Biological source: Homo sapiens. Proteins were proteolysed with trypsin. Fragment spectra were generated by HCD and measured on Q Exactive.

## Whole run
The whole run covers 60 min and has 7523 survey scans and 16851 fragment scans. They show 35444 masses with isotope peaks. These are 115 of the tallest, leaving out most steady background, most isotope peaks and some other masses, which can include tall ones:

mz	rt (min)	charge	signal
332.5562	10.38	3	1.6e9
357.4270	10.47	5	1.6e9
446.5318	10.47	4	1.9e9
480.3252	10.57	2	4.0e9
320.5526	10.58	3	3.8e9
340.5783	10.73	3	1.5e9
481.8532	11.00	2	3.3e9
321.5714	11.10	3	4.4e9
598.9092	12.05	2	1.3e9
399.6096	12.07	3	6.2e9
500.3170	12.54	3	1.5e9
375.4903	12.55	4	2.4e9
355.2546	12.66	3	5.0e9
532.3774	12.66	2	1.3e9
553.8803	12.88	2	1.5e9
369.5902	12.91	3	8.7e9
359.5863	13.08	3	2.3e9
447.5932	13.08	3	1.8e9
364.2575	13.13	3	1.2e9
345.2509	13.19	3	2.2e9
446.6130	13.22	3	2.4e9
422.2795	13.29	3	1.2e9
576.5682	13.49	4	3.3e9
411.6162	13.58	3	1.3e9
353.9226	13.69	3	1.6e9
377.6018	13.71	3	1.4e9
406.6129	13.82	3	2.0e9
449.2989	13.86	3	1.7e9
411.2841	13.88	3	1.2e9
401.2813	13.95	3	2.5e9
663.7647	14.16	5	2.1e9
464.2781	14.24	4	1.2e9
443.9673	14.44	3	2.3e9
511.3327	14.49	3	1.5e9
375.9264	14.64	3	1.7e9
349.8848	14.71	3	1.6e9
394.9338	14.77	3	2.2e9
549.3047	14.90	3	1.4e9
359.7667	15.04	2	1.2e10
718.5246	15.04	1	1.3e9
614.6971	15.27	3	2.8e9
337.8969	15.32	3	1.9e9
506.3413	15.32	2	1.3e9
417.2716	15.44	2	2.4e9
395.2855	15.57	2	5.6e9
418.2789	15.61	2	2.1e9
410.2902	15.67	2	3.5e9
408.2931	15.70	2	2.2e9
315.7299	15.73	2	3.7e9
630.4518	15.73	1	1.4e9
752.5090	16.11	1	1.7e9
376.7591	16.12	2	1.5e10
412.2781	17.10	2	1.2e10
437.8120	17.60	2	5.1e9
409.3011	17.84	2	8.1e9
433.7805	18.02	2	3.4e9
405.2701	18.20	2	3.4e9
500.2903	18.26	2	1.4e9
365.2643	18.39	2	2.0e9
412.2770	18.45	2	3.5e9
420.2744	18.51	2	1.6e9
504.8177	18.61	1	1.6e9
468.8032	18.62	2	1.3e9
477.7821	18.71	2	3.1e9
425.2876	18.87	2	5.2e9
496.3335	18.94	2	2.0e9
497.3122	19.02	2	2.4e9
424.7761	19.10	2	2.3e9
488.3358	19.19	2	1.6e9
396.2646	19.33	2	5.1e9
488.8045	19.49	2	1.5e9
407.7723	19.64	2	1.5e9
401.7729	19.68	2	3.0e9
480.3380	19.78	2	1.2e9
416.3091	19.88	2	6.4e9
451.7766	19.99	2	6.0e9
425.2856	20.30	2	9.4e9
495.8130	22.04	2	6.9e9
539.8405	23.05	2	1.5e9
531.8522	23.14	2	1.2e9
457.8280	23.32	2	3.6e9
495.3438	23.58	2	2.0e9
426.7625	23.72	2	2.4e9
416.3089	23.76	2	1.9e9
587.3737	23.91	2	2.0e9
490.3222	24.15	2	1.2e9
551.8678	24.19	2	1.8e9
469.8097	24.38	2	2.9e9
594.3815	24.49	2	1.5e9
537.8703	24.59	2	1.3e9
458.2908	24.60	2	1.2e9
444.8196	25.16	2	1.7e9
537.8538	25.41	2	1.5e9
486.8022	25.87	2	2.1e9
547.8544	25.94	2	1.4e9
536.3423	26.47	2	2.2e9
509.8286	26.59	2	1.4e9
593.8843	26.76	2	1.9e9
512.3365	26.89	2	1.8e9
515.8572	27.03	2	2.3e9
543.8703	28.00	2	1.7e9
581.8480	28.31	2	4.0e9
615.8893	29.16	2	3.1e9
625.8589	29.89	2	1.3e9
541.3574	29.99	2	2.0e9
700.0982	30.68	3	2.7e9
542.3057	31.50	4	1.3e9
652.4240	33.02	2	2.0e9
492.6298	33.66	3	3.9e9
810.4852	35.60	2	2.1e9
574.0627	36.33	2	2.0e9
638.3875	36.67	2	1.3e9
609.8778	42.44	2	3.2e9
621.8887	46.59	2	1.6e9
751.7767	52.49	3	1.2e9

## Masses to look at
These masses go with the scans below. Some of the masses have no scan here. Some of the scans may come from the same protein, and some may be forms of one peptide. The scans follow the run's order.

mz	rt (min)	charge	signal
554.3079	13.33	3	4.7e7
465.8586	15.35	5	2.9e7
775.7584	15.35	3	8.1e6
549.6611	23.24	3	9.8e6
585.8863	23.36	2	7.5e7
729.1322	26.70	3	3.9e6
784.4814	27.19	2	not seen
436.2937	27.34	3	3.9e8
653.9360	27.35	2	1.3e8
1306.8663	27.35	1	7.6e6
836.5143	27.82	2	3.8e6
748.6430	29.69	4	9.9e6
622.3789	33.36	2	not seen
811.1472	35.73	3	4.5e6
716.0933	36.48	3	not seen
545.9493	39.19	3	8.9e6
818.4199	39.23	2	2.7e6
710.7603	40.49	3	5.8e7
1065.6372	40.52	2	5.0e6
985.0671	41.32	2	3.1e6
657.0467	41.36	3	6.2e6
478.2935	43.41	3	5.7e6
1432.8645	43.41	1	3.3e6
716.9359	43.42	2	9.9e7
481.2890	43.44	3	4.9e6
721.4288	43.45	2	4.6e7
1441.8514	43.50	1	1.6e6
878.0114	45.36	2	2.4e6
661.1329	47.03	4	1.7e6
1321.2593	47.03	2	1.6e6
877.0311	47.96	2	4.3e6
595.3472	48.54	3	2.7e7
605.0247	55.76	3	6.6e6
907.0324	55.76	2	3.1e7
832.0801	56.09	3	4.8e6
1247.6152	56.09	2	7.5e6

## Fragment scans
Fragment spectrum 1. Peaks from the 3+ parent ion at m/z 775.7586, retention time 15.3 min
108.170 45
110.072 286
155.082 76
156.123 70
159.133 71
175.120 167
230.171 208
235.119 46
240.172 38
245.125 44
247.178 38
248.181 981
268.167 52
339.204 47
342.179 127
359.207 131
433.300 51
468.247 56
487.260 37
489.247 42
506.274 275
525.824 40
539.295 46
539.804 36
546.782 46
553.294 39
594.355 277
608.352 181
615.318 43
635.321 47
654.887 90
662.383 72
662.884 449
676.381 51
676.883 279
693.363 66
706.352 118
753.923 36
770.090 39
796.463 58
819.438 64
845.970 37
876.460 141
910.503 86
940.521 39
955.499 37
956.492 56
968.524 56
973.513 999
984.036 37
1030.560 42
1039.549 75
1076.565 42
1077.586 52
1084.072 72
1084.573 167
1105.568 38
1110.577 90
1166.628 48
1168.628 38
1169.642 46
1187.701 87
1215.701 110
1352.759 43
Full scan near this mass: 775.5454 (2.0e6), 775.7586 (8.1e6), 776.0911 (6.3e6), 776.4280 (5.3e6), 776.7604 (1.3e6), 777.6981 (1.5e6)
Peptide candidates:
* (+229.16)-TK(+229.16)ESSSHHPGIAEFPSR [90%]
Source protein: Fibrinogen alpha chain (FGA, P02671)
Fragment assignments:
110.072 imm(H)
155.082 int. PG
175.120 y1
230.171 whole tag
235.119 int. HP
245.125 y2-NH3
268.167 int. PGI
339.204 int. PGIA
342.179 y3-NH3
359.207 y3
468.247 int. PGIAE
487.260 y9(2+)
489.247 y4-NH3
506.274 y4
539.804 b6(2+)
546.782 y10-H2O(2+)
608.352 b7(2+)
615.318 y11-H2O(2+)
635.321 y5
676.883 b8(2+)
706.352 y6
770.090 precursor-NH3(3+)
819.438 y7
845.970 b12(2+)
876.460 y8
910.503 b13(2+)
955.499 y9-H2O
956.492 y9-NH3
973.513 y9
984.036 b14(2+)
1110.577 y10
1352.759 b8

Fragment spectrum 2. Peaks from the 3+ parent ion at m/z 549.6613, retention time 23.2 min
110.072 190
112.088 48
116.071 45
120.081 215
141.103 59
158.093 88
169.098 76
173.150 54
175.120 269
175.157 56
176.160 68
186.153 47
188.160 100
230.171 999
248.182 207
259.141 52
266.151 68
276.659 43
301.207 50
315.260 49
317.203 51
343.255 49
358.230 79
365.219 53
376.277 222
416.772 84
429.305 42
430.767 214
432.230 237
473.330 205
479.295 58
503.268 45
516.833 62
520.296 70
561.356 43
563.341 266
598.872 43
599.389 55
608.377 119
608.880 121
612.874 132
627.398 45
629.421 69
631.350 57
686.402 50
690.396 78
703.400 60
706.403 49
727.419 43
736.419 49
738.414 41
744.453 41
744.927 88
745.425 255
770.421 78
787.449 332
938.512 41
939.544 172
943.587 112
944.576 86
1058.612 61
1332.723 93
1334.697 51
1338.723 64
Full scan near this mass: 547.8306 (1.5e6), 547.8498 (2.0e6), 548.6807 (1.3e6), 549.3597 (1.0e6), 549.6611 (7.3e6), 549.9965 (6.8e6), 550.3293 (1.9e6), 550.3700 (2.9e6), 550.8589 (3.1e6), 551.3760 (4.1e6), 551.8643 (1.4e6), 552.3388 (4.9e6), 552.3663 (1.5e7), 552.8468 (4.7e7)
Peptide candidates:
* (+229.16)-SDAK(+229.16)PPAVFTR [99%]
Source protein: Chymase (CMA1, P23946)
Fragment assignments:
112.088 imm(R-NH3)
120.081 imm(F)
158.093 y1-NH3
175.120 y1
230.171 whole tag
259.141 y2-NH3
266.151 int. PPA
317.203 b1
365.219 int. PPAV
430.767 b4(2+)
432.230 b2
479.295 b5(2+)
503.268 b3
563.341 b7(2+)
608.377 y9(2+)
608.880 y9(2+) 13C
612.874 b8(2+)
686.402 b9(2+)
690.396 y6
770.421 y7-NH3
787.449 y7

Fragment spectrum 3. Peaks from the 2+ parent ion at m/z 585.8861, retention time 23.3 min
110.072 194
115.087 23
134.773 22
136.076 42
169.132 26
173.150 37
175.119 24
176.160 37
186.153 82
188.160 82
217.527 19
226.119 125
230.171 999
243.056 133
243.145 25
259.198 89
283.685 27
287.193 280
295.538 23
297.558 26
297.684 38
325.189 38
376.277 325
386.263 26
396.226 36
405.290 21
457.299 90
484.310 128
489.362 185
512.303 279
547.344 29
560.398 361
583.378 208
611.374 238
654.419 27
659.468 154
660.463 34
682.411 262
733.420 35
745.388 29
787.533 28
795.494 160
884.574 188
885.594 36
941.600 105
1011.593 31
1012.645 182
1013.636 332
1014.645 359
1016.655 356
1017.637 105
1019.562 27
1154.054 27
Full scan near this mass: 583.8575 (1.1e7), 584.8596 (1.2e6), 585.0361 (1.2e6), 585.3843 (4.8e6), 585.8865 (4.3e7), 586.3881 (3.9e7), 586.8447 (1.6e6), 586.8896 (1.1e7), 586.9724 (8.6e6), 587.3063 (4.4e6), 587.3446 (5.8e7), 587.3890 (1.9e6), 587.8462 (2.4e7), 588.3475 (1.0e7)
Peptide candidates:
* (+229.16)-GPQVALK(+229.16) [99%]
Source protein: Neuroblast differentiation-associated protein AHNAK (AHNAK, Q09666)
Fragment assignments:
230.171 whole tag
259.198 a1
287.193 b1
325.189 int. PQV
376.277 y1
396.226 int. PQVA
484.310 a3
489.362 y2
512.303 b3
560.398 y3
583.378 a4
611.374 b4
654.419 a5
659.468 y4
682.411 b5
787.533 y5
795.494 b6
884.574 y6

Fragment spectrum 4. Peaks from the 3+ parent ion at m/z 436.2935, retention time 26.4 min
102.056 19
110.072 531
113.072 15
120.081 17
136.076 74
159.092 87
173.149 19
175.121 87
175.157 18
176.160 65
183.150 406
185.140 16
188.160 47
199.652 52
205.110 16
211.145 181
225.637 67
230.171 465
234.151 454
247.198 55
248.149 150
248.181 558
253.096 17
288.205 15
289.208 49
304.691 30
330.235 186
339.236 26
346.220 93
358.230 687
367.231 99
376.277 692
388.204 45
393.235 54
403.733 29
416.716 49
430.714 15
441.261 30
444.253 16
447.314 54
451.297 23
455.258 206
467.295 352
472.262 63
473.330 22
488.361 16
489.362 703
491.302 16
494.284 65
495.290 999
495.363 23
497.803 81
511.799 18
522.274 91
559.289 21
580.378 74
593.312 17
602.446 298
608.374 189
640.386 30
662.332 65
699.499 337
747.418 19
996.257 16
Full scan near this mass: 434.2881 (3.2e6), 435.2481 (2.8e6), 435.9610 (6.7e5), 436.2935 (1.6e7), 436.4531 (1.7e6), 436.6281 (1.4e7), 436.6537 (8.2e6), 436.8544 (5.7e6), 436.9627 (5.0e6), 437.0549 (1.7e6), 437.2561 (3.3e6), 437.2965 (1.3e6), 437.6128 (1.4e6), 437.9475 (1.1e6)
Peptide candidates:
* (+229.16)-QHLPLIK(+229.16) [99%]
Source protein: Fibrinogen alpha chain (FGA, P02671)
Fragment assignments:
110.072 imm(H)
183.150 int. LP-CO
211.145 int. LP
230.171 whole tag
248.149 b2(2+)
304.691 b3(2+)
330.235 a1
358.230 b1
376.277 y1
467.295 a2
489.362 y2
495.290 b2
580.378 a3
602.446 y3
608.374 b3
699.499 y4

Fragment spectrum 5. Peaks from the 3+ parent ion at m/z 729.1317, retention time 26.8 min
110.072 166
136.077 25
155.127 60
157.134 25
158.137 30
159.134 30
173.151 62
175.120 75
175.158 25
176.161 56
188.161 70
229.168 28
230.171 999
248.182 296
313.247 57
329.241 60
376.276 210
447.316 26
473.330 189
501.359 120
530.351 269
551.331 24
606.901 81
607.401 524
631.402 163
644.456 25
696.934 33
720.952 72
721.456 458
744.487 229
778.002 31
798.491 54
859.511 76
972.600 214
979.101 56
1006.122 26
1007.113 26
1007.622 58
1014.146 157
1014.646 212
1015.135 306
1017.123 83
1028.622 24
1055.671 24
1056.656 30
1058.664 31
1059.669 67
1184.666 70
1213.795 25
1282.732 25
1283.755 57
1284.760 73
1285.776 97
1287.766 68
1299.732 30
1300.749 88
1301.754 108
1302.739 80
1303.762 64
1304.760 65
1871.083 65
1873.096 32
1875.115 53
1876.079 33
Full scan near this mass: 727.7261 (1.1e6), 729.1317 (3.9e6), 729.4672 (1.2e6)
Peptide candidates:
* (+229.16)-GK(+229.16)K(+229.16)PDIDITGPK(+229.16) [99%]
Source protein: Neuroblast differentiation-associated protein AHNAK (AHNAK, Q09666)
Fragment assignments:
230.171 whole tag
376.276 y1
473.330 y2
501.359 b3(2+)
530.351 y3
607.401 b5(2+)
631.402 y4
644.456 b2
721.456 b7(2+)
744.487 y5
778.002 b8(2+)
859.511 y6
972.600 y7
1184.666 y9
1213.795 b5

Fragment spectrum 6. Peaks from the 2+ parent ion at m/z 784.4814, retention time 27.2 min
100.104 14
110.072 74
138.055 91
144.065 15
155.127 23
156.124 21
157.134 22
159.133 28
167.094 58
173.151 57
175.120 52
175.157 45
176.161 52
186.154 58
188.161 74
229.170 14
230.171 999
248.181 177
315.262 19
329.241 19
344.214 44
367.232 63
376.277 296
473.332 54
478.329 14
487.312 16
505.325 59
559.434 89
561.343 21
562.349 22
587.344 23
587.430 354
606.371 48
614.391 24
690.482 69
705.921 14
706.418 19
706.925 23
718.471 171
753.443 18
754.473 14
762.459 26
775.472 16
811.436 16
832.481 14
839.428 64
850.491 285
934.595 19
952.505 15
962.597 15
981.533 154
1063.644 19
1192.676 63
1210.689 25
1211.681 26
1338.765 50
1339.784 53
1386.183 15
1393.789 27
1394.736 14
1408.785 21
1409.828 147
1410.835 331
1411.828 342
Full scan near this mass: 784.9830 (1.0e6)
Peptide candidates:
* (+229.16)-K(+229.16)MPFTEK(+229.16) [99%]
Source protein: X-ray repair cross-complementing protein 6 (XRCC6, P12956)
Fragment assignments:
230.171 whole tag
376.277 y1
487.312 y2-H2O
505.325 y2
559.434 a1
587.430 b1
606.371 y3
690.482 a2
718.471 b2
753.443 y4
775.472 precursor-H2O(2+)
832.481 y5-H2O
850.491 y5
934.595 a4
962.597 b4
981.533 y6
1063.644 b5
1192.676 b6

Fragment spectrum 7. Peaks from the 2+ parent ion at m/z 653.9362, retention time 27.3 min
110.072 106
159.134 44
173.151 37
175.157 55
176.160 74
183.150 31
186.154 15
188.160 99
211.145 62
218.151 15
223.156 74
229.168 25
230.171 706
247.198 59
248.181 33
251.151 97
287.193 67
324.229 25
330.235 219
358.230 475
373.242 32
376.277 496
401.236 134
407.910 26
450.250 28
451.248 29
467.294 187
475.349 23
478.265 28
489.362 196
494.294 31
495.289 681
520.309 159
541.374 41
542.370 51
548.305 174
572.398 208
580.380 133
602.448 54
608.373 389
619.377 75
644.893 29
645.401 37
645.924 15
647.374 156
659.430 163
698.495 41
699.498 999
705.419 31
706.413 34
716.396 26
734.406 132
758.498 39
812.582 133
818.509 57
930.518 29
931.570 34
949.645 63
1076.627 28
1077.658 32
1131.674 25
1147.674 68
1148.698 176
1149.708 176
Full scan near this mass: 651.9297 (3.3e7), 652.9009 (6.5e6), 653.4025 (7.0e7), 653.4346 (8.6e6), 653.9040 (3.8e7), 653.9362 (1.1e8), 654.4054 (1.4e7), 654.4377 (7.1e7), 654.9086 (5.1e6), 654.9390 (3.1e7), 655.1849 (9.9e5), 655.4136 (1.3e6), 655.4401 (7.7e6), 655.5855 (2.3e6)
The same neutral mass as scan 4, at another charge. Shared peaks include scan 4's b1, b2, b3, y1, y2, y3 and y4.
Peptide candidates:
* (+229.16)-QHLPLIK(+229.16) [99%]
Source protein: Fibrinogen alpha chain (FGA, P02671)
Fragment assignments:
110.072 imm(H)
183.150 int. LP-CO
211.145 int. LP
223.156 int. HL-CO
230.171 whole tag
251.151 int. HL
324.229 int. LPL
330.235 a1
358.230 b1
376.277 y1
467.294 a2
478.265 b2-NH3
489.362 y2
495.289 b2
580.380 a3
602.448 y3
608.373 b3
699.498 y4
812.582 y5
818.509 b5
949.645 y6

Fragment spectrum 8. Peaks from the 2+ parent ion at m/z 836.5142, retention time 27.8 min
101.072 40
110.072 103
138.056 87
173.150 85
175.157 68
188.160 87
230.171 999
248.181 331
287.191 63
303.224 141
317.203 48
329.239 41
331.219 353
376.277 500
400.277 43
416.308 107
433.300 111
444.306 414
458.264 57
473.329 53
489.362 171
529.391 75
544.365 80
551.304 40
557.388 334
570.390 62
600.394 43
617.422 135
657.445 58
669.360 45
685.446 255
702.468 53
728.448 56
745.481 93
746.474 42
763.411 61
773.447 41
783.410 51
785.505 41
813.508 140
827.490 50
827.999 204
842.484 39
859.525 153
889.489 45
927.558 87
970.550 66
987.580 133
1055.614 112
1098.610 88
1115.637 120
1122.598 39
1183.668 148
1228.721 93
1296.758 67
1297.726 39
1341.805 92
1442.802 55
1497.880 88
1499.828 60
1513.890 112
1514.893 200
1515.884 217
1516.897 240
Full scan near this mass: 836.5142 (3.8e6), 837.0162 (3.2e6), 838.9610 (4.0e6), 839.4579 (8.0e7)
Peptide candidates:
* (+229.16)-TLLQQNQQLK(+229.16) [99%]
Source protein: Golgin subfamily A member 3 (GOLGA3, Q08378)
Fragment assignments:
101.072 imm(Q)
230.171 whole tag
303.224 a1
331.219 b1
376.277 y1
416.308 a2
444.306 b2
489.362 y2
529.391 a3
557.388 b3
600.394 y3-NH3
617.422 y3
685.446 b4
728.448 y4-NH3
745.481 y4
813.508 b5
827.999 precursor-NH3(2+)
859.525 y5
927.558 b6
970.550 y6-NH3
987.580 y6
1055.614 b7
1098.610 y7-NH3
1115.637 y7
1183.668 b8
1228.721 y8
1296.758 b9
1341.805 y9

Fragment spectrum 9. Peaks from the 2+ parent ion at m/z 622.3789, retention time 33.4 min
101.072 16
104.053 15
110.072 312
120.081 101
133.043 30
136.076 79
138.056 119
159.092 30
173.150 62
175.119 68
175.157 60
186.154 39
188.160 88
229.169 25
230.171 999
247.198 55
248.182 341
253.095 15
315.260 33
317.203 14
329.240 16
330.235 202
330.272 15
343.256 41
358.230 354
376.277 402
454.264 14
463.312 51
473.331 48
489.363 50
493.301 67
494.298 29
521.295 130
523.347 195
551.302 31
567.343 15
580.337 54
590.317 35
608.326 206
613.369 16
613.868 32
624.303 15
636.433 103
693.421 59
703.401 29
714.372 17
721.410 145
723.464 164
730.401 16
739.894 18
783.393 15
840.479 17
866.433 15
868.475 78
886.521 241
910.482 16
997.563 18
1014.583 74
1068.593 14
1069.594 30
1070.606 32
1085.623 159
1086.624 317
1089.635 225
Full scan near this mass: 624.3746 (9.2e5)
Peptide candidates:
* (+229.16)-FGSSLFK(+229.16) [85%]
Source protein: ORC ubiquitin ligase 1 (OBI1, Q5W0B1)
Fragment assignments:
120.081 imm(F)
230.171 whole tag
376.277 y1
493.301 a3
521.295 b3
523.347 y2
590.317 b4-H2O
608.326 b4
613.369 precursor-H2O(2+)
613.868 precursor-NH3(2+)
636.433 y3
693.421 a5
703.401 b5-H2O
721.410 b5
723.464 y4
868.475 b6

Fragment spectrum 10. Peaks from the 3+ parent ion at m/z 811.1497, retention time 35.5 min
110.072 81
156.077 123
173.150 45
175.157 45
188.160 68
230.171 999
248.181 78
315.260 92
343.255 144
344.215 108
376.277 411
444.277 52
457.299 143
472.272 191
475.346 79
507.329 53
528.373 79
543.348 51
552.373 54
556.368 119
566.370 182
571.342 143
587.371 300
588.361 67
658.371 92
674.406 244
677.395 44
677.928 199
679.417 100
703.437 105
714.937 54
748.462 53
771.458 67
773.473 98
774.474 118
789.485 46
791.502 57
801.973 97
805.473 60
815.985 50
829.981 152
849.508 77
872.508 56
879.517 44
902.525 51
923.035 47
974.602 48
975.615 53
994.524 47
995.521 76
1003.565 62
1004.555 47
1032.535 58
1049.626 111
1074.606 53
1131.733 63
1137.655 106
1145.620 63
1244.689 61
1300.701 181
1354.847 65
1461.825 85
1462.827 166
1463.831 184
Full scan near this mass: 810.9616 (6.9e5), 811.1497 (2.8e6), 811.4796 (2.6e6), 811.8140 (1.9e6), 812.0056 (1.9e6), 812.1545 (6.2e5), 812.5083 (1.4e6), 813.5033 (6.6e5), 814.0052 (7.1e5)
Peptide candidates:
* (+229.16)-LNVFAK(+229.16)PEATEVSPNK(+229.16) [99%]
Source protein: Basal cell adhesion molecule (BCAM, P50895)
Fragment assignments:
230.171 whole tag
315.260 a1
343.255 b1
376.277 y1
457.299 b2
528.373 a3
556.368 b3
566.370 b6(2+)
587.371 y3
674.406 y4
679.417 b8(2+)
703.437 b4
714.937 b9(2+)
773.473 y5
774.474 b5
805.473 precursor-NH3(3+)
829.981 b11(2+)
879.517 b12(2+)
902.525 y6
923.035 b13(2+)
1003.565 y7
1074.606 y8
1131.733 b6
1300.701 y10
Apparently also in the isolation window: (+229.16)-NQVSLTC(+57.02)LVK(+229.16) [z=2] - b2 472.272, y2 475.346, b3 571.342, b4 658.371, y4 748.462, b5 771.458, y5 849.508, b6 872.508, b7 1032.535, y7 1049.626, b8 1145.620, b9 1244.689

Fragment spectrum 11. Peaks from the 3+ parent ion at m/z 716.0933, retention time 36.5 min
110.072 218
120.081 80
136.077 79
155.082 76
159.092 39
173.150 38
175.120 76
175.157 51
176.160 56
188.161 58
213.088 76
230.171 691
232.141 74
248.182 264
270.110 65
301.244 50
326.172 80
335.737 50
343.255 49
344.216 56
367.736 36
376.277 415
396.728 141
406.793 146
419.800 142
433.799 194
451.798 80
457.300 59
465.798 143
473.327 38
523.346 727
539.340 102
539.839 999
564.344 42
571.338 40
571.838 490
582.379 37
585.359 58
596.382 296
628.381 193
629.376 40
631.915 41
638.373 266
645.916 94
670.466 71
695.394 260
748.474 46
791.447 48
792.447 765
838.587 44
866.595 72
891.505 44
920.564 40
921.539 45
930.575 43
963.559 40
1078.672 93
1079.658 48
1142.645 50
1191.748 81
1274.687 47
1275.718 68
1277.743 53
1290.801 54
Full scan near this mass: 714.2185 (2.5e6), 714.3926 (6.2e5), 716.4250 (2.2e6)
Peptide candidates:
* (+229.16)-M(+15.99)K(+229.16)PVPDLVPGN(+0.98)FK(+229.16) [98%]
Source protein: Fibrinogen alpha chain (FGA, P02671)
Fragment assignments:
120.081 imm(F)
155.082 int. PG
213.088 int. PD
230.171 whole tag
270.110 int. PGN(+0.98)
326.172 int. PDL
367.736 b2(2+)
376.277 y1
396.728 y5(2+)
465.798 b4(2+)
523.346 y2
571.838 b6(2+)
628.381 b7(2+)
638.373 y3
670.466 b2-CH4SO
695.394 y4
792.447 y5
866.595 b4-CH4SO
1078.672 b6-CH4SO
1191.748 b7-CH4SO

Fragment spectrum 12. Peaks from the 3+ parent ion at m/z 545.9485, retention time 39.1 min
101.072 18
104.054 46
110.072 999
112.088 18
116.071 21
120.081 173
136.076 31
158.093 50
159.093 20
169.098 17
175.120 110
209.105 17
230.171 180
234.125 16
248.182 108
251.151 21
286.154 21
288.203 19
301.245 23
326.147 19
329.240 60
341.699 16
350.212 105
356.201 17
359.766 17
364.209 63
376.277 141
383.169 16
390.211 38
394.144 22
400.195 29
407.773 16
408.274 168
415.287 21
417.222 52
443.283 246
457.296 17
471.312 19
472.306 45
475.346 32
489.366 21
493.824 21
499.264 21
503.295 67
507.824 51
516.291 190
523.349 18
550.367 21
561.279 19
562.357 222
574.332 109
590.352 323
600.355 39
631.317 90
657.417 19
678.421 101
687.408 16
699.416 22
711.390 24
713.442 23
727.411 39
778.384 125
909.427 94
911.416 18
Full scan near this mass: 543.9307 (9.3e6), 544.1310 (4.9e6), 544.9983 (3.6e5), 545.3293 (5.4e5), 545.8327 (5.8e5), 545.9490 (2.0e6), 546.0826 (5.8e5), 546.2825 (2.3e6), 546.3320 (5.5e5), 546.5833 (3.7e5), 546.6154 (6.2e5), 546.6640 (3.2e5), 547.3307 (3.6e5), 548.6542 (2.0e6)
Peptide candidates:
* (+229.16)-VNFHMFDVGGQR [99%]
Source protein: Guanine nucleotide-binding protein G(s) subunit alpha isoforms short (GNAS, P63092) (or a close relative)
Fragment assignments:
101.072 imm(Q)
104.054 imm(M)
110.072 imm(H)
112.088 imm(R-NH3)
120.081 imm(F)
158.093 y1-NH3
175.120 y1
230.171 whole tag
286.154 y2-NH3
301.245 a1
329.240 b1
364.209 b4(2+)
394.144 int. MFD
400.195 y4-NH3
415.287 a2
417.222 y4
443.283 b2
499.264 y5-NH3
516.291 y5
562.357 a3
590.352 b3
631.317 y6
699.416 a4
727.411 b4
778.384 y7
909.427 y8

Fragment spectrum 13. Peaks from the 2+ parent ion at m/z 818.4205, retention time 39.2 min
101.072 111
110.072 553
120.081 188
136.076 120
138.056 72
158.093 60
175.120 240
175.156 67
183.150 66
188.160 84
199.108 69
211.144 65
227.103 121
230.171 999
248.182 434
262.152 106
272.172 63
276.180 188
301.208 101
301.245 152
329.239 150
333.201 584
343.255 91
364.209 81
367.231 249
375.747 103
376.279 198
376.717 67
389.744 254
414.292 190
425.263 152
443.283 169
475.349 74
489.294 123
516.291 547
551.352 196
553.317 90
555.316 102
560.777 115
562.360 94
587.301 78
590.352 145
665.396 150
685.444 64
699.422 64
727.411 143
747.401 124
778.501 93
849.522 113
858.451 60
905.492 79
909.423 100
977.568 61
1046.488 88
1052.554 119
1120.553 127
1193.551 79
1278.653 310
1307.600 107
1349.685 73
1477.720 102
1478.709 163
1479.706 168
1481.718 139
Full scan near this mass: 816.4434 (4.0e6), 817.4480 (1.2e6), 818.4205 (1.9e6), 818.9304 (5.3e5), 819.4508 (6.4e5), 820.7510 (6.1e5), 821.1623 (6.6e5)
The same neutral mass as scan 12, in a different charge state and at about the same time. Recurring here: scan 12's b1, b2, b3, b4, y1, y5 and y8.
Peptide candidates:
* (+229.16)-VNFHMFDVGGQR [99%]
Source protein: Guanine nucleotide-binding protein G(s) subunit alpha isoforms short (GNAS, P63092) (or a close relative)
Fragment assignments:
101.072 imm(Q)
110.072 imm(H)
120.081 imm(F)
158.093 y1-NH3
175.120 y1
230.171 whole tag
301.245 a1
329.239 b1
443.283 b2
516.291 y5
560.777 b7(2+)
562.360 a3
590.352 b3
727.411 b4
858.451 b5
909.423 y8
1046.488 y9
1120.553 b7
1193.551 y10
1307.600 y11

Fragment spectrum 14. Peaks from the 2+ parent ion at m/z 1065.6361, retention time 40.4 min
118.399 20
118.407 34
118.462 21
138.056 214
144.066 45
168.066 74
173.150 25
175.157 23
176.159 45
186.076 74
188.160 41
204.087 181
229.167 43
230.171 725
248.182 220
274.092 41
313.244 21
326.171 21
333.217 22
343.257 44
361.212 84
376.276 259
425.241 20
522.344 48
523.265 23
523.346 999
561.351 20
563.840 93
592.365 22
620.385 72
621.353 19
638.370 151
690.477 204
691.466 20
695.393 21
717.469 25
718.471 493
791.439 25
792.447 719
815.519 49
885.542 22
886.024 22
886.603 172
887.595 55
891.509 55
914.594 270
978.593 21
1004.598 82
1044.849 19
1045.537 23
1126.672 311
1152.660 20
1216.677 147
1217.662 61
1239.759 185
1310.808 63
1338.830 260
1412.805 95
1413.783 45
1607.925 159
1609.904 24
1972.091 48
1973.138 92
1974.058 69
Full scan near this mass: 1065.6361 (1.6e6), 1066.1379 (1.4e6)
Relative to scan 11, the neutral mass is about 16.00 Da lighter. Shared peaks include scan 11's y1, y2, y3, y4 and y5. Moved by the same mass, divided by the ion's charge: scan 11's b6(2+) to 563.840, b7(2+) to 620.385.
Peptide candidates:
* (+229.16)-MK(+229.16)PVPDLVPGN(+0.98)FK(+229.16) [99%]
Source protein: Fibrinogen alpha chain (FGA, P02671)
Fragment assignments:
230.171 whole tag
326.171 int. PDL
333.217 a1
361.212 b1
376.276 y1
425.241 int. VPDL
523.346 y2
563.840 b6(2+)
620.385 b7(2+)
621.353 y3-NH3
638.370 y3
690.477 a2
695.393 y4
718.471 b2
792.447 y5
815.519 b3
885.542 y12(2+)
886.603 a4
891.509 y6
914.594 b4
1004.598 y7
1126.672 b6
1216.677 y9
1239.759 b7
1338.830 b8
1412.805 y11
1607.925 b11

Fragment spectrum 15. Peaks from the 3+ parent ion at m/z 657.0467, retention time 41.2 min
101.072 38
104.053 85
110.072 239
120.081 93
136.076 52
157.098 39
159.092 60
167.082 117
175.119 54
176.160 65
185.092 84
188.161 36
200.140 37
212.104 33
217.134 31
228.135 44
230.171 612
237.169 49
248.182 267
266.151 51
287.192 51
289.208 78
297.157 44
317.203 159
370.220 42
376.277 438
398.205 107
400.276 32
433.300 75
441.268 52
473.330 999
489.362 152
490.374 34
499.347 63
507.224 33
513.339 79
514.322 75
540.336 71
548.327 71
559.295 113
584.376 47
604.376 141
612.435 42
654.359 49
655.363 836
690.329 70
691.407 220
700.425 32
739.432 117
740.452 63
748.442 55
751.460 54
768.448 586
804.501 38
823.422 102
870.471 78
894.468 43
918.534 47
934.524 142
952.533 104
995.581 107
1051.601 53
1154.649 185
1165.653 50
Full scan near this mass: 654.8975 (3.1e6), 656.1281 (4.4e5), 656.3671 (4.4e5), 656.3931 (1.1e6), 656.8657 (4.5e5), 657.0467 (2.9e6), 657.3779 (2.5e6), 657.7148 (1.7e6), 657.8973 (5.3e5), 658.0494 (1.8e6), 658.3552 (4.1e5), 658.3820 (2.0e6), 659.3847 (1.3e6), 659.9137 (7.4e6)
Peptide candidates:
* (+229.16)-GPGVDLPSVNLSMPK(+229.16) [99%]
Source protein: Neuroblast differentiation-associated protein AHNAK (AHNAK, Q09666)
Fragment assignments:
104.053 imm(M)
157.098 int. GV
167.082 int. PS-H2O
185.092 int. PS
200.140 int. NL-CO
228.135 int. NL
230.171 whole tag
237.169 y2(2+)
287.192 b1
376.277 y1
398.205 int. PSVN
441.268 b3
473.330 y2
540.336 b4
604.376 y3
655.363 b5
691.407 y4
740.452 a6
768.448 b6
918.534 y6
934.524 b8-H2O
952.533 b8
1051.601 b9
1165.653 b10

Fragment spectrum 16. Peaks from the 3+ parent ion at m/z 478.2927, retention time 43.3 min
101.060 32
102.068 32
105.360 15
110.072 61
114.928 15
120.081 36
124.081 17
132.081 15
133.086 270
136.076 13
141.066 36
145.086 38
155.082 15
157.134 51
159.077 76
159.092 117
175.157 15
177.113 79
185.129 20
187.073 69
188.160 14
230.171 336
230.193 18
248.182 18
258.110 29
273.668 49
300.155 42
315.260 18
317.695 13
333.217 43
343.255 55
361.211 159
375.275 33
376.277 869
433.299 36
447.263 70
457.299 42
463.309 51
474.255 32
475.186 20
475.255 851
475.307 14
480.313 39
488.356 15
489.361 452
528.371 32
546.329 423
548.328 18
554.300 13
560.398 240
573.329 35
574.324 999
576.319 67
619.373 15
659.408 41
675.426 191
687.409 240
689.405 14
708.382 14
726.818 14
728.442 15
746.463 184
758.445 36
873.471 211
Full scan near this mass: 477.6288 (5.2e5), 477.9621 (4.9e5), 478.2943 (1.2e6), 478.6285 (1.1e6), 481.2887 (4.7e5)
Peptide candidates:
* (+229.16)-MNVLADALK(+229.16) [99%]
Source protein: Small ribosomal subunit protein uS8 (RPS15A, P62244)
Fragment assignments:
157.134 int. LA-CO
159.077 int. AD-CO
185.129 int. LA
187.073 int. AD
230.171 whole tag
258.110 int. ADA
300.155 int. LAD
333.217 a1
361.211 b1
376.277 y1
447.263 a2
475.255 b2
489.361 y2
546.329 a3
560.398 y3
574.324 b3
675.426 y4
687.409 b4
746.463 y5
758.445 b5
873.471 b6

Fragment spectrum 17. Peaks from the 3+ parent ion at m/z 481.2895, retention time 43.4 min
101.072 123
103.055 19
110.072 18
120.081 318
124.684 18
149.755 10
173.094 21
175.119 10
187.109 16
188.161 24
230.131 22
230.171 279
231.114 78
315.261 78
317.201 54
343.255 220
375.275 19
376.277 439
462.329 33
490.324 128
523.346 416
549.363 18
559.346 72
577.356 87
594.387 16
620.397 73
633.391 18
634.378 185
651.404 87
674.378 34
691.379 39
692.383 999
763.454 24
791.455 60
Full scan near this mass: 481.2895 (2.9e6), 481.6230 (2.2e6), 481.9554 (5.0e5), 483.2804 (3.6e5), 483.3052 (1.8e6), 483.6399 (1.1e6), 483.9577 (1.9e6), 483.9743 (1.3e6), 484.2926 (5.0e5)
Peptide candidates:
* (+229.16)-LFSDVQFK(+229.16) [99%]
Source protein: X-ray repair cross-complementing protein 6 (XRCC6, P12956)
Fragment assignments:
101.072 imm(Q)
120.081 imm(F)
230.171 whole tag
315.261 a1
343.255 b1
376.277 y1
462.329 a2
490.324 b2
523.346 y2
549.363 a3
559.346 b3-H2O
577.356 b3
633.391 y3-H2O
634.378 y3-NH3
651.404 y3
674.378 b4-H2O
692.383 b4
763.454 a5
791.455 b5

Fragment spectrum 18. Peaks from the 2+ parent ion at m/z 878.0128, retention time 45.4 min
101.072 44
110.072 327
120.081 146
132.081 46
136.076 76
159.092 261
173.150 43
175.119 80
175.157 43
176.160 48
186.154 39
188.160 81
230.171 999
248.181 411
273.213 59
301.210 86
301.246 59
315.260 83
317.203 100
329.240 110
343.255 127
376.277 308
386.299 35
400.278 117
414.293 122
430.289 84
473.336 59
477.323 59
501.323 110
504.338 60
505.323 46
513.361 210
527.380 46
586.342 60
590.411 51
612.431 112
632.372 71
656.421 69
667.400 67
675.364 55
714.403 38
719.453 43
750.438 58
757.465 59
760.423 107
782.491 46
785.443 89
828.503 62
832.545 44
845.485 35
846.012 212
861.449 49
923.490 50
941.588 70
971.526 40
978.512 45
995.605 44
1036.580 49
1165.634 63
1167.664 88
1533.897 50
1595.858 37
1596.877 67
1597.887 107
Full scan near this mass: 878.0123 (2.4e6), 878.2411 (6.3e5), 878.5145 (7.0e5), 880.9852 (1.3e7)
Peptide candidates:
* (+229.16)-SIAMQYLELTK(+229.16) [99%]
Source protein: von Willebrand factor A domain-containing protein 8 (VWA8, A3KMH1)
Fragment assignments:
101.072 imm(Q)
136.076 imm(Y)
230.171 whole tag
317.203 b1
376.277 y1
430.289 b2
473.336 a3
477.323 y2
501.323 b3
590.411 y3
632.372 b4
719.453 y4
760.423 b5
832.545 y5
923.490 b6
995.605 y6
1036.580 b7
1165.634 b8

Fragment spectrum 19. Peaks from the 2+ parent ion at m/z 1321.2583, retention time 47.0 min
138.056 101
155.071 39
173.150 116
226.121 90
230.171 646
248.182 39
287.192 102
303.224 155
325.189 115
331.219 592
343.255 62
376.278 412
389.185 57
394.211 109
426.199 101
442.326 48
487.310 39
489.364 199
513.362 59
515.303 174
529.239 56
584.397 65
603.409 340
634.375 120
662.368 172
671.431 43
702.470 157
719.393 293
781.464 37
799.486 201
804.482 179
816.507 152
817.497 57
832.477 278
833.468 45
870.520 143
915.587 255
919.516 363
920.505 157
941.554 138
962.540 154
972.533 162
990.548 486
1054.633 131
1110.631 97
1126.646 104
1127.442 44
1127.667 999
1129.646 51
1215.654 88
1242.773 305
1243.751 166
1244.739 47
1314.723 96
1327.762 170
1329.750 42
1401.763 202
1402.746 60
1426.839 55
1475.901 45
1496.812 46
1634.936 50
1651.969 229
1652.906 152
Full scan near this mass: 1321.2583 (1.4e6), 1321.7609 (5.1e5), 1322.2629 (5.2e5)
Peptide candidates:
* (+229.16)-TPSFGISAPQVSIPDVNVNLK(+229.16) [99%]
Source protein: Neuroblast differentiation-associated protein AHNAK (AHNAK, Q09666)
Fragment assignments:
226.121 int. PQ
230.171 whole tag
303.224 a1
325.189 int. PQV
331.219 b1
376.278 y1
389.185 int. PSFG
426.199 int. PDVN
487.310 a3
489.364 y2
515.303 b3
603.409 y3
634.375 a4
662.368 b4
702.470 y4
719.393 b5
799.486 y5-NH3
804.482 a6
816.507 y5
832.477 b6
915.587 y6
919.516 b7
972.533 b8-H2O
990.548 b8
1110.631 y8-NH3
1127.667 y8
1215.654 b10
1314.723 b11
1327.762 y10
1401.763 b12
1426.839 y11
1496.812 b13-H2O
1634.936 y13-NH3
1651.969 y13

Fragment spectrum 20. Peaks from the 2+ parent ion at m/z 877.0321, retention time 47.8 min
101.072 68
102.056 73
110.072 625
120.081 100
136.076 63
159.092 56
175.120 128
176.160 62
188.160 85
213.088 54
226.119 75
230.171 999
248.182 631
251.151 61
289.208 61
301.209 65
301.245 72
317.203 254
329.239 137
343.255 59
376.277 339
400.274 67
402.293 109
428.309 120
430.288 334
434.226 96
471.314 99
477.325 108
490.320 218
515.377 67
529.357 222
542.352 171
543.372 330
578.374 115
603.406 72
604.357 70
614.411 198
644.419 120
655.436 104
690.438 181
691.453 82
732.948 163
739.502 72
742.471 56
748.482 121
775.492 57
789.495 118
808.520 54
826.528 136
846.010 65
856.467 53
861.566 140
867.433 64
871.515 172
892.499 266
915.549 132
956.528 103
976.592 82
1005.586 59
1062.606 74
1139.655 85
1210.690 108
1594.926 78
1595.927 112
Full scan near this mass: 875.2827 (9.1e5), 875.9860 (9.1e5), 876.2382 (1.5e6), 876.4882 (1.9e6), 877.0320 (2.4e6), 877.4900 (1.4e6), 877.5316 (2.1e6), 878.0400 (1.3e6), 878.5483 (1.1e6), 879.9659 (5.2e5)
Peptide candidates:
* (+229.16)-SLLAYDLGLTTK(+229.16) [99%]
Source protein: Myeloid cell nuclear differentiation antigen (MNDA, P41218)
Fragment assignments:
136.076 imm(Y)
230.171 whole tag
289.208 a1
317.203 b1
376.277 y1
402.293 a2
430.288 b2
477.325 y2
515.377 a3
543.372 b3
578.374 y3
614.411 b4
691.453 y4
748.482 y5
861.566 y6
892.499 b6
976.592 y7
1005.586 b7
1062.606 b8
1139.655 y8
1210.690 y9

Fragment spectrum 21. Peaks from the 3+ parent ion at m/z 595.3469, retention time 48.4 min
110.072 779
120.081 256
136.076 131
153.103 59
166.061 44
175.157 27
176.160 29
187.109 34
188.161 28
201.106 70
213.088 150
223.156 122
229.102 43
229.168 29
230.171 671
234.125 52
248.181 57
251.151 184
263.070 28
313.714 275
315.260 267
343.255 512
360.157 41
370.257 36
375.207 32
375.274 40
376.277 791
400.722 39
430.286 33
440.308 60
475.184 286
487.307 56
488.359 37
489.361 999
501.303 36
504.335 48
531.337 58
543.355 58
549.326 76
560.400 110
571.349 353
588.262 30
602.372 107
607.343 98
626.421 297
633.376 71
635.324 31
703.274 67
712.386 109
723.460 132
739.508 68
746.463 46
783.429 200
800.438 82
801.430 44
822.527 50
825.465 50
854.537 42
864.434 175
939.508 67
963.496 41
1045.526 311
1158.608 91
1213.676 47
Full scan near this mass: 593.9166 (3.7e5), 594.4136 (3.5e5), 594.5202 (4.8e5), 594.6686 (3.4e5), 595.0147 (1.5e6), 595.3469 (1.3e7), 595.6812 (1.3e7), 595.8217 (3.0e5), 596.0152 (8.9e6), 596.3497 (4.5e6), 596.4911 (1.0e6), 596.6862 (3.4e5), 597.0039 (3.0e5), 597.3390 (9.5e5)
Peptide candidates:
* (+229.16)-IPMPDFDLHLK(+229.16) [99%]
Source protein: Neuroblast differentiation-associated protein AHNAK (AHNAK, Q09666)
Fragment assignments:
110.072 imm(H)
120.081 imm(F)
201.106 int. PM-CO
213.088 int. PD
223.156 int. LH-CO
229.102 int. PM
230.171 whole tag
251.151 int. LH
313.714 y3(2+)
315.260 a1
343.255 b1
360.157 int. PDF
370.257 y4(2+)
376.277 y1
440.308 b2
475.184 int. PDFD
489.361 y2
501.303 y6(2+)
543.355 a3
571.349 b3
607.343 y8(2+)
626.421 y3
703.274 int. PMPDFD
712.386 y10-H2O(2+)
739.508 y4
783.429 b5
854.537 y5
1045.526 b7
1158.608 b8
1213.676 y8

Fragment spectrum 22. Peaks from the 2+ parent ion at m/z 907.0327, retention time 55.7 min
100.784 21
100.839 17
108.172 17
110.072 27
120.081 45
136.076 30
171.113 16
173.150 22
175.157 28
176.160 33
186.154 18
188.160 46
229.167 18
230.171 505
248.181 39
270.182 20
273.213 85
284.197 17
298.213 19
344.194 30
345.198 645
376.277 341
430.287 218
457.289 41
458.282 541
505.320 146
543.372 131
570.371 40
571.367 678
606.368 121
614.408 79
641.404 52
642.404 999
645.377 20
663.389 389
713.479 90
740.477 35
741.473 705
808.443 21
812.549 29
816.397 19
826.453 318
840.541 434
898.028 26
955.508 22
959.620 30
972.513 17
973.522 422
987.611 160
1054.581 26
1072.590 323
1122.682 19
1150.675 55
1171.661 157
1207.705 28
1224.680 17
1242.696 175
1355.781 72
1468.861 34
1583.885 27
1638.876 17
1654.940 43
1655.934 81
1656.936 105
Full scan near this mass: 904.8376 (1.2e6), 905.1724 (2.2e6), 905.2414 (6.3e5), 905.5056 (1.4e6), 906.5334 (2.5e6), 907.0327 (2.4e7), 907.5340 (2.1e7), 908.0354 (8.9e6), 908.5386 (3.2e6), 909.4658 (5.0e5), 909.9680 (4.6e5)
Peptide candidates:
* (+229.16)-DLLAVVFYGTEK(+229.16) [99%]
Source protein: X-ray repair cross-complementing protein 6 (XRCC6, P12956)
Fragment assignments:
120.081 imm(F)
136.076 imm(Y)
171.113 int. AV
230.171 whole tag
270.182 int. AVV
284.197 int. LAV
298.213 int. LLA
345.198 b1
376.277 y1
430.287 a2
458.282 b2
505.320 y2
543.372 a3
571.367 b3
606.368 y3
614.408 a4
642.404 b4
645.377 y4-H2O
663.389 y4
713.479 a5
741.473 b5
808.443 y5-H2O
812.549 a6
826.453 y5
840.541 b6
898.028 precursor-H2O(2+)
955.508 y6-H2O
959.620 a7
973.522 y6
987.611 b7
1054.581 y7-H2O
1072.590 y7
1122.682 a8
1150.675 b8
1171.661 y8
1207.705 b9
1224.680 y9-H2O
1242.696 y9
1355.781 y10
1468.861 y11

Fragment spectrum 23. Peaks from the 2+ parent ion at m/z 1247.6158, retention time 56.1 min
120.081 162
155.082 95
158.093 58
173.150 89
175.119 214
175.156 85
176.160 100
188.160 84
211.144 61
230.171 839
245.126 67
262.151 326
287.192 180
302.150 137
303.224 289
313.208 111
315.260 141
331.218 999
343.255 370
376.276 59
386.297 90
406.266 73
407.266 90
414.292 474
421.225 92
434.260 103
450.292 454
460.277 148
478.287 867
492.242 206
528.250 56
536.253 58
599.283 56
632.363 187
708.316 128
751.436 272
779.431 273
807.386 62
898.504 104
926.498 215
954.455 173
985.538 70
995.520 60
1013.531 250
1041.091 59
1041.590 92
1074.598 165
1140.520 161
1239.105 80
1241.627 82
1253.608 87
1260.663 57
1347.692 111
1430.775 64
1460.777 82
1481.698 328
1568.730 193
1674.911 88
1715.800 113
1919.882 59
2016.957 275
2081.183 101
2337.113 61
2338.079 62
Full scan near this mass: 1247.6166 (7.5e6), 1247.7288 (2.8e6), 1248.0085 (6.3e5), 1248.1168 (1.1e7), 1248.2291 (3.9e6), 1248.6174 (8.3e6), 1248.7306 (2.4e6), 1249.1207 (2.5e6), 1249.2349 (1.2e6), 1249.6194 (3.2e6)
Peptide candidates:
* (+229.16)-TFPGFFSPMLGEFVSETESR [99%]
Source protein: Fibrinogen alpha chain (FGA, P02671)
Fragment assignments:
120.081 imm(F)
155.082 int. PG
158.093 y1-NH3
175.119 y1
230.171 whole tag
245.126 y2-NH3
262.151 y2
302.150 int. FPG
303.224 a1
331.218 b1
450.292 a2
460.277 b2-H2O
478.287 b2
492.242 y4
528.250 int. PMLGE
536.253 int. PGFFS
632.363 b4
708.316 y6
751.436 a5
779.431 b5
807.386 y7
898.504 a6
926.498 b6
954.455 y8
985.538 a7
995.520 b7-H2O
1013.531 b7
1140.520 y10
1239.105 precursor-NH3(2+)
1241.627 b9
1253.608 y11
1481.698 y13
1568.730 y14
1715.800 y15
1919.882 y17
2016.957 y18
Apparently also in the isolation window: (+229.16)-LAPPLVTLLSGEPEVQYVALR [z=2] - b2 414.292, y9 1074.598, y11 1260.663, y12 1347.692, y13 1460.777, y15 1674.911

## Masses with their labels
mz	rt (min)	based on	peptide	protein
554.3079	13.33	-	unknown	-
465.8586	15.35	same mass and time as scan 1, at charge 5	(+229.16)-TK(+229.16)ESSSHHPGIAEFPSR	FGA
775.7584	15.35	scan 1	(+229.16)-TK(+229.16)ESSSHHPGIAEFPSR	FGA
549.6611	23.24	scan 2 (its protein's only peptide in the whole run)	(+229.16)-SDAK(+229.16)PPAVFTR	CMA1 (rests on one peptide)
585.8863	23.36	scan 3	(+229.16)-GPQVALK(+229.16)	AHNAK
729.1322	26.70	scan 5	(+229.16)-GK(+229.16)K(+229.16)PDIDITGPK(+229.16)	AHNAK
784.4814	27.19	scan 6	(+229.16)-K(+229.16)MPFTEK(+229.16)	XRCC6
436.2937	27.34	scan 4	(+229.16)-QHLPLIK(+229.16)	FGA
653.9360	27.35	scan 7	(+229.16)-QHLPLIK(+229.16)	FGA
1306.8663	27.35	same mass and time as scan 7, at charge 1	(+229.16)-QHLPLIK(+229.16)	FGA
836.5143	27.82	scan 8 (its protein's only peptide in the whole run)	(+229.16)-TLLQQNQQLK(+229.16)	GOLGA3 (rests on one peptide)
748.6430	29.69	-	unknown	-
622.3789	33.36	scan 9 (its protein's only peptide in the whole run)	(+229.16)-FGSSLFK(+229.16)	OBI1 (rests on one peptide)
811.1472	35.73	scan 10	(+229.16)-LNVFAK(+229.16)PEATEVSPNK(+229.16)	BCAM
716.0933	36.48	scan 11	(+229.16)-M(+15.99)K(+229.16)PVPDLVPGN(+0.98)FK(+229.16)	FGA
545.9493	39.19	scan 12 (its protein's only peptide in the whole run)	(+229.16)-VNFHMFDVGGQR	GNAS (or a close relative) (rests on one peptide)
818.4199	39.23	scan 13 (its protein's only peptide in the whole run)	(+229.16)-VNFHMFDVGGQR	GNAS (or a close relative) (rests on one peptide)
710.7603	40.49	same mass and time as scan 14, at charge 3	(+229.16)-MK(+229.16)PVPDLVPGN(+0.98)FK(+229.16)	FGA
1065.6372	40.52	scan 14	(+229.16)-MK(+229.16)PVPDLVPGN(+0.98)FK(+229.16)	FGA
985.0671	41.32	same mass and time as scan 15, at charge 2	(+229.16)-GPGVDLPSVNLSMPK(+229.16)	AHNAK
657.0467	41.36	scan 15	(+229.16)-GPGVDLPSVNLSMPK(+229.16)	AHNAK
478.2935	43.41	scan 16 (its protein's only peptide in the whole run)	(+229.16)-MNVLADALK(+229.16)	RPS15A (rests on one peptide)
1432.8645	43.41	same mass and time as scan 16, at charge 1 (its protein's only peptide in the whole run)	(+229.16)-MNVLADALK(+229.16)	RPS15A (rests on one peptide)
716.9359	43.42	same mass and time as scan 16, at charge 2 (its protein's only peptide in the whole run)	(+229.16)-MNVLADALK(+229.16)	RPS15A (rests on one peptide)
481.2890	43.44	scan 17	(+229.16)-LFSDVQFK(+229.16)	XRCC6
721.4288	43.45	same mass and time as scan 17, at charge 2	(+229.16)-LFSDVQFK(+229.16)	XRCC6
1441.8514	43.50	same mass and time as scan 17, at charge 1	(+229.16)-LFSDVQFK(+229.16)	XRCC6
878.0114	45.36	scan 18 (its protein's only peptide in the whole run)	(+229.16)-SIAMQYLELTK(+229.16)	VWA8 (rests on one peptide)
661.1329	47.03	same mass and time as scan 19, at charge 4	(+229.16)-TPSFGISAPQVSIPDVNVNLK(+229.16)	AHNAK
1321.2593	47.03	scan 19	(+229.16)-TPSFGISAPQVSIPDVNVNLK(+229.16)	AHNAK
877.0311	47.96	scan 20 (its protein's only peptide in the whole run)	(+229.16)-SLLAYDLGLTTK(+229.16)	MNDA (rests on one peptide)
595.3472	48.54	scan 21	(+229.16)-IPMPDFDLHLK(+229.16)	AHNAK
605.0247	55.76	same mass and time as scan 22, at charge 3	(+229.16)-DLLAVVFYGTEK(+229.16)	XRCC6
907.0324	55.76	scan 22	(+229.16)-DLLAVVFYGTEK(+229.16)	XRCC6
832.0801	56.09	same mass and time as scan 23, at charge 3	(+229.16)-TFPGFFSPMLGEFVSETESR	FGA
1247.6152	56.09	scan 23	(+229.16)-TFPGFFSPMLGEFVSETESR	FGA

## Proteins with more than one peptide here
- Scans 1, 4, 7, 11, 14 and 23: 4 peptides of Fibrinogen alpha chain (FGA, P02671). These scans cover residues 219-238, 528-547 and 557-573 of its 866 residues.
- Scans 3, 5, 15, 19 and 21: 5 peptides of Neuroblast differentiation-associated protein AHNAK (AHNAK, Q09666). These scans cover residues 531-537, 2963-2973, 3373-3384, 5184-5204 and 5282-5296 of its 5890 residues.
- Scans 6, 17 and 22: 3 peptides of X-ray repair cross-complementing protein 6 (XRCC6, P12956). These scans cover residues 81-92, 153-160 and 445-451 of its 609 residues.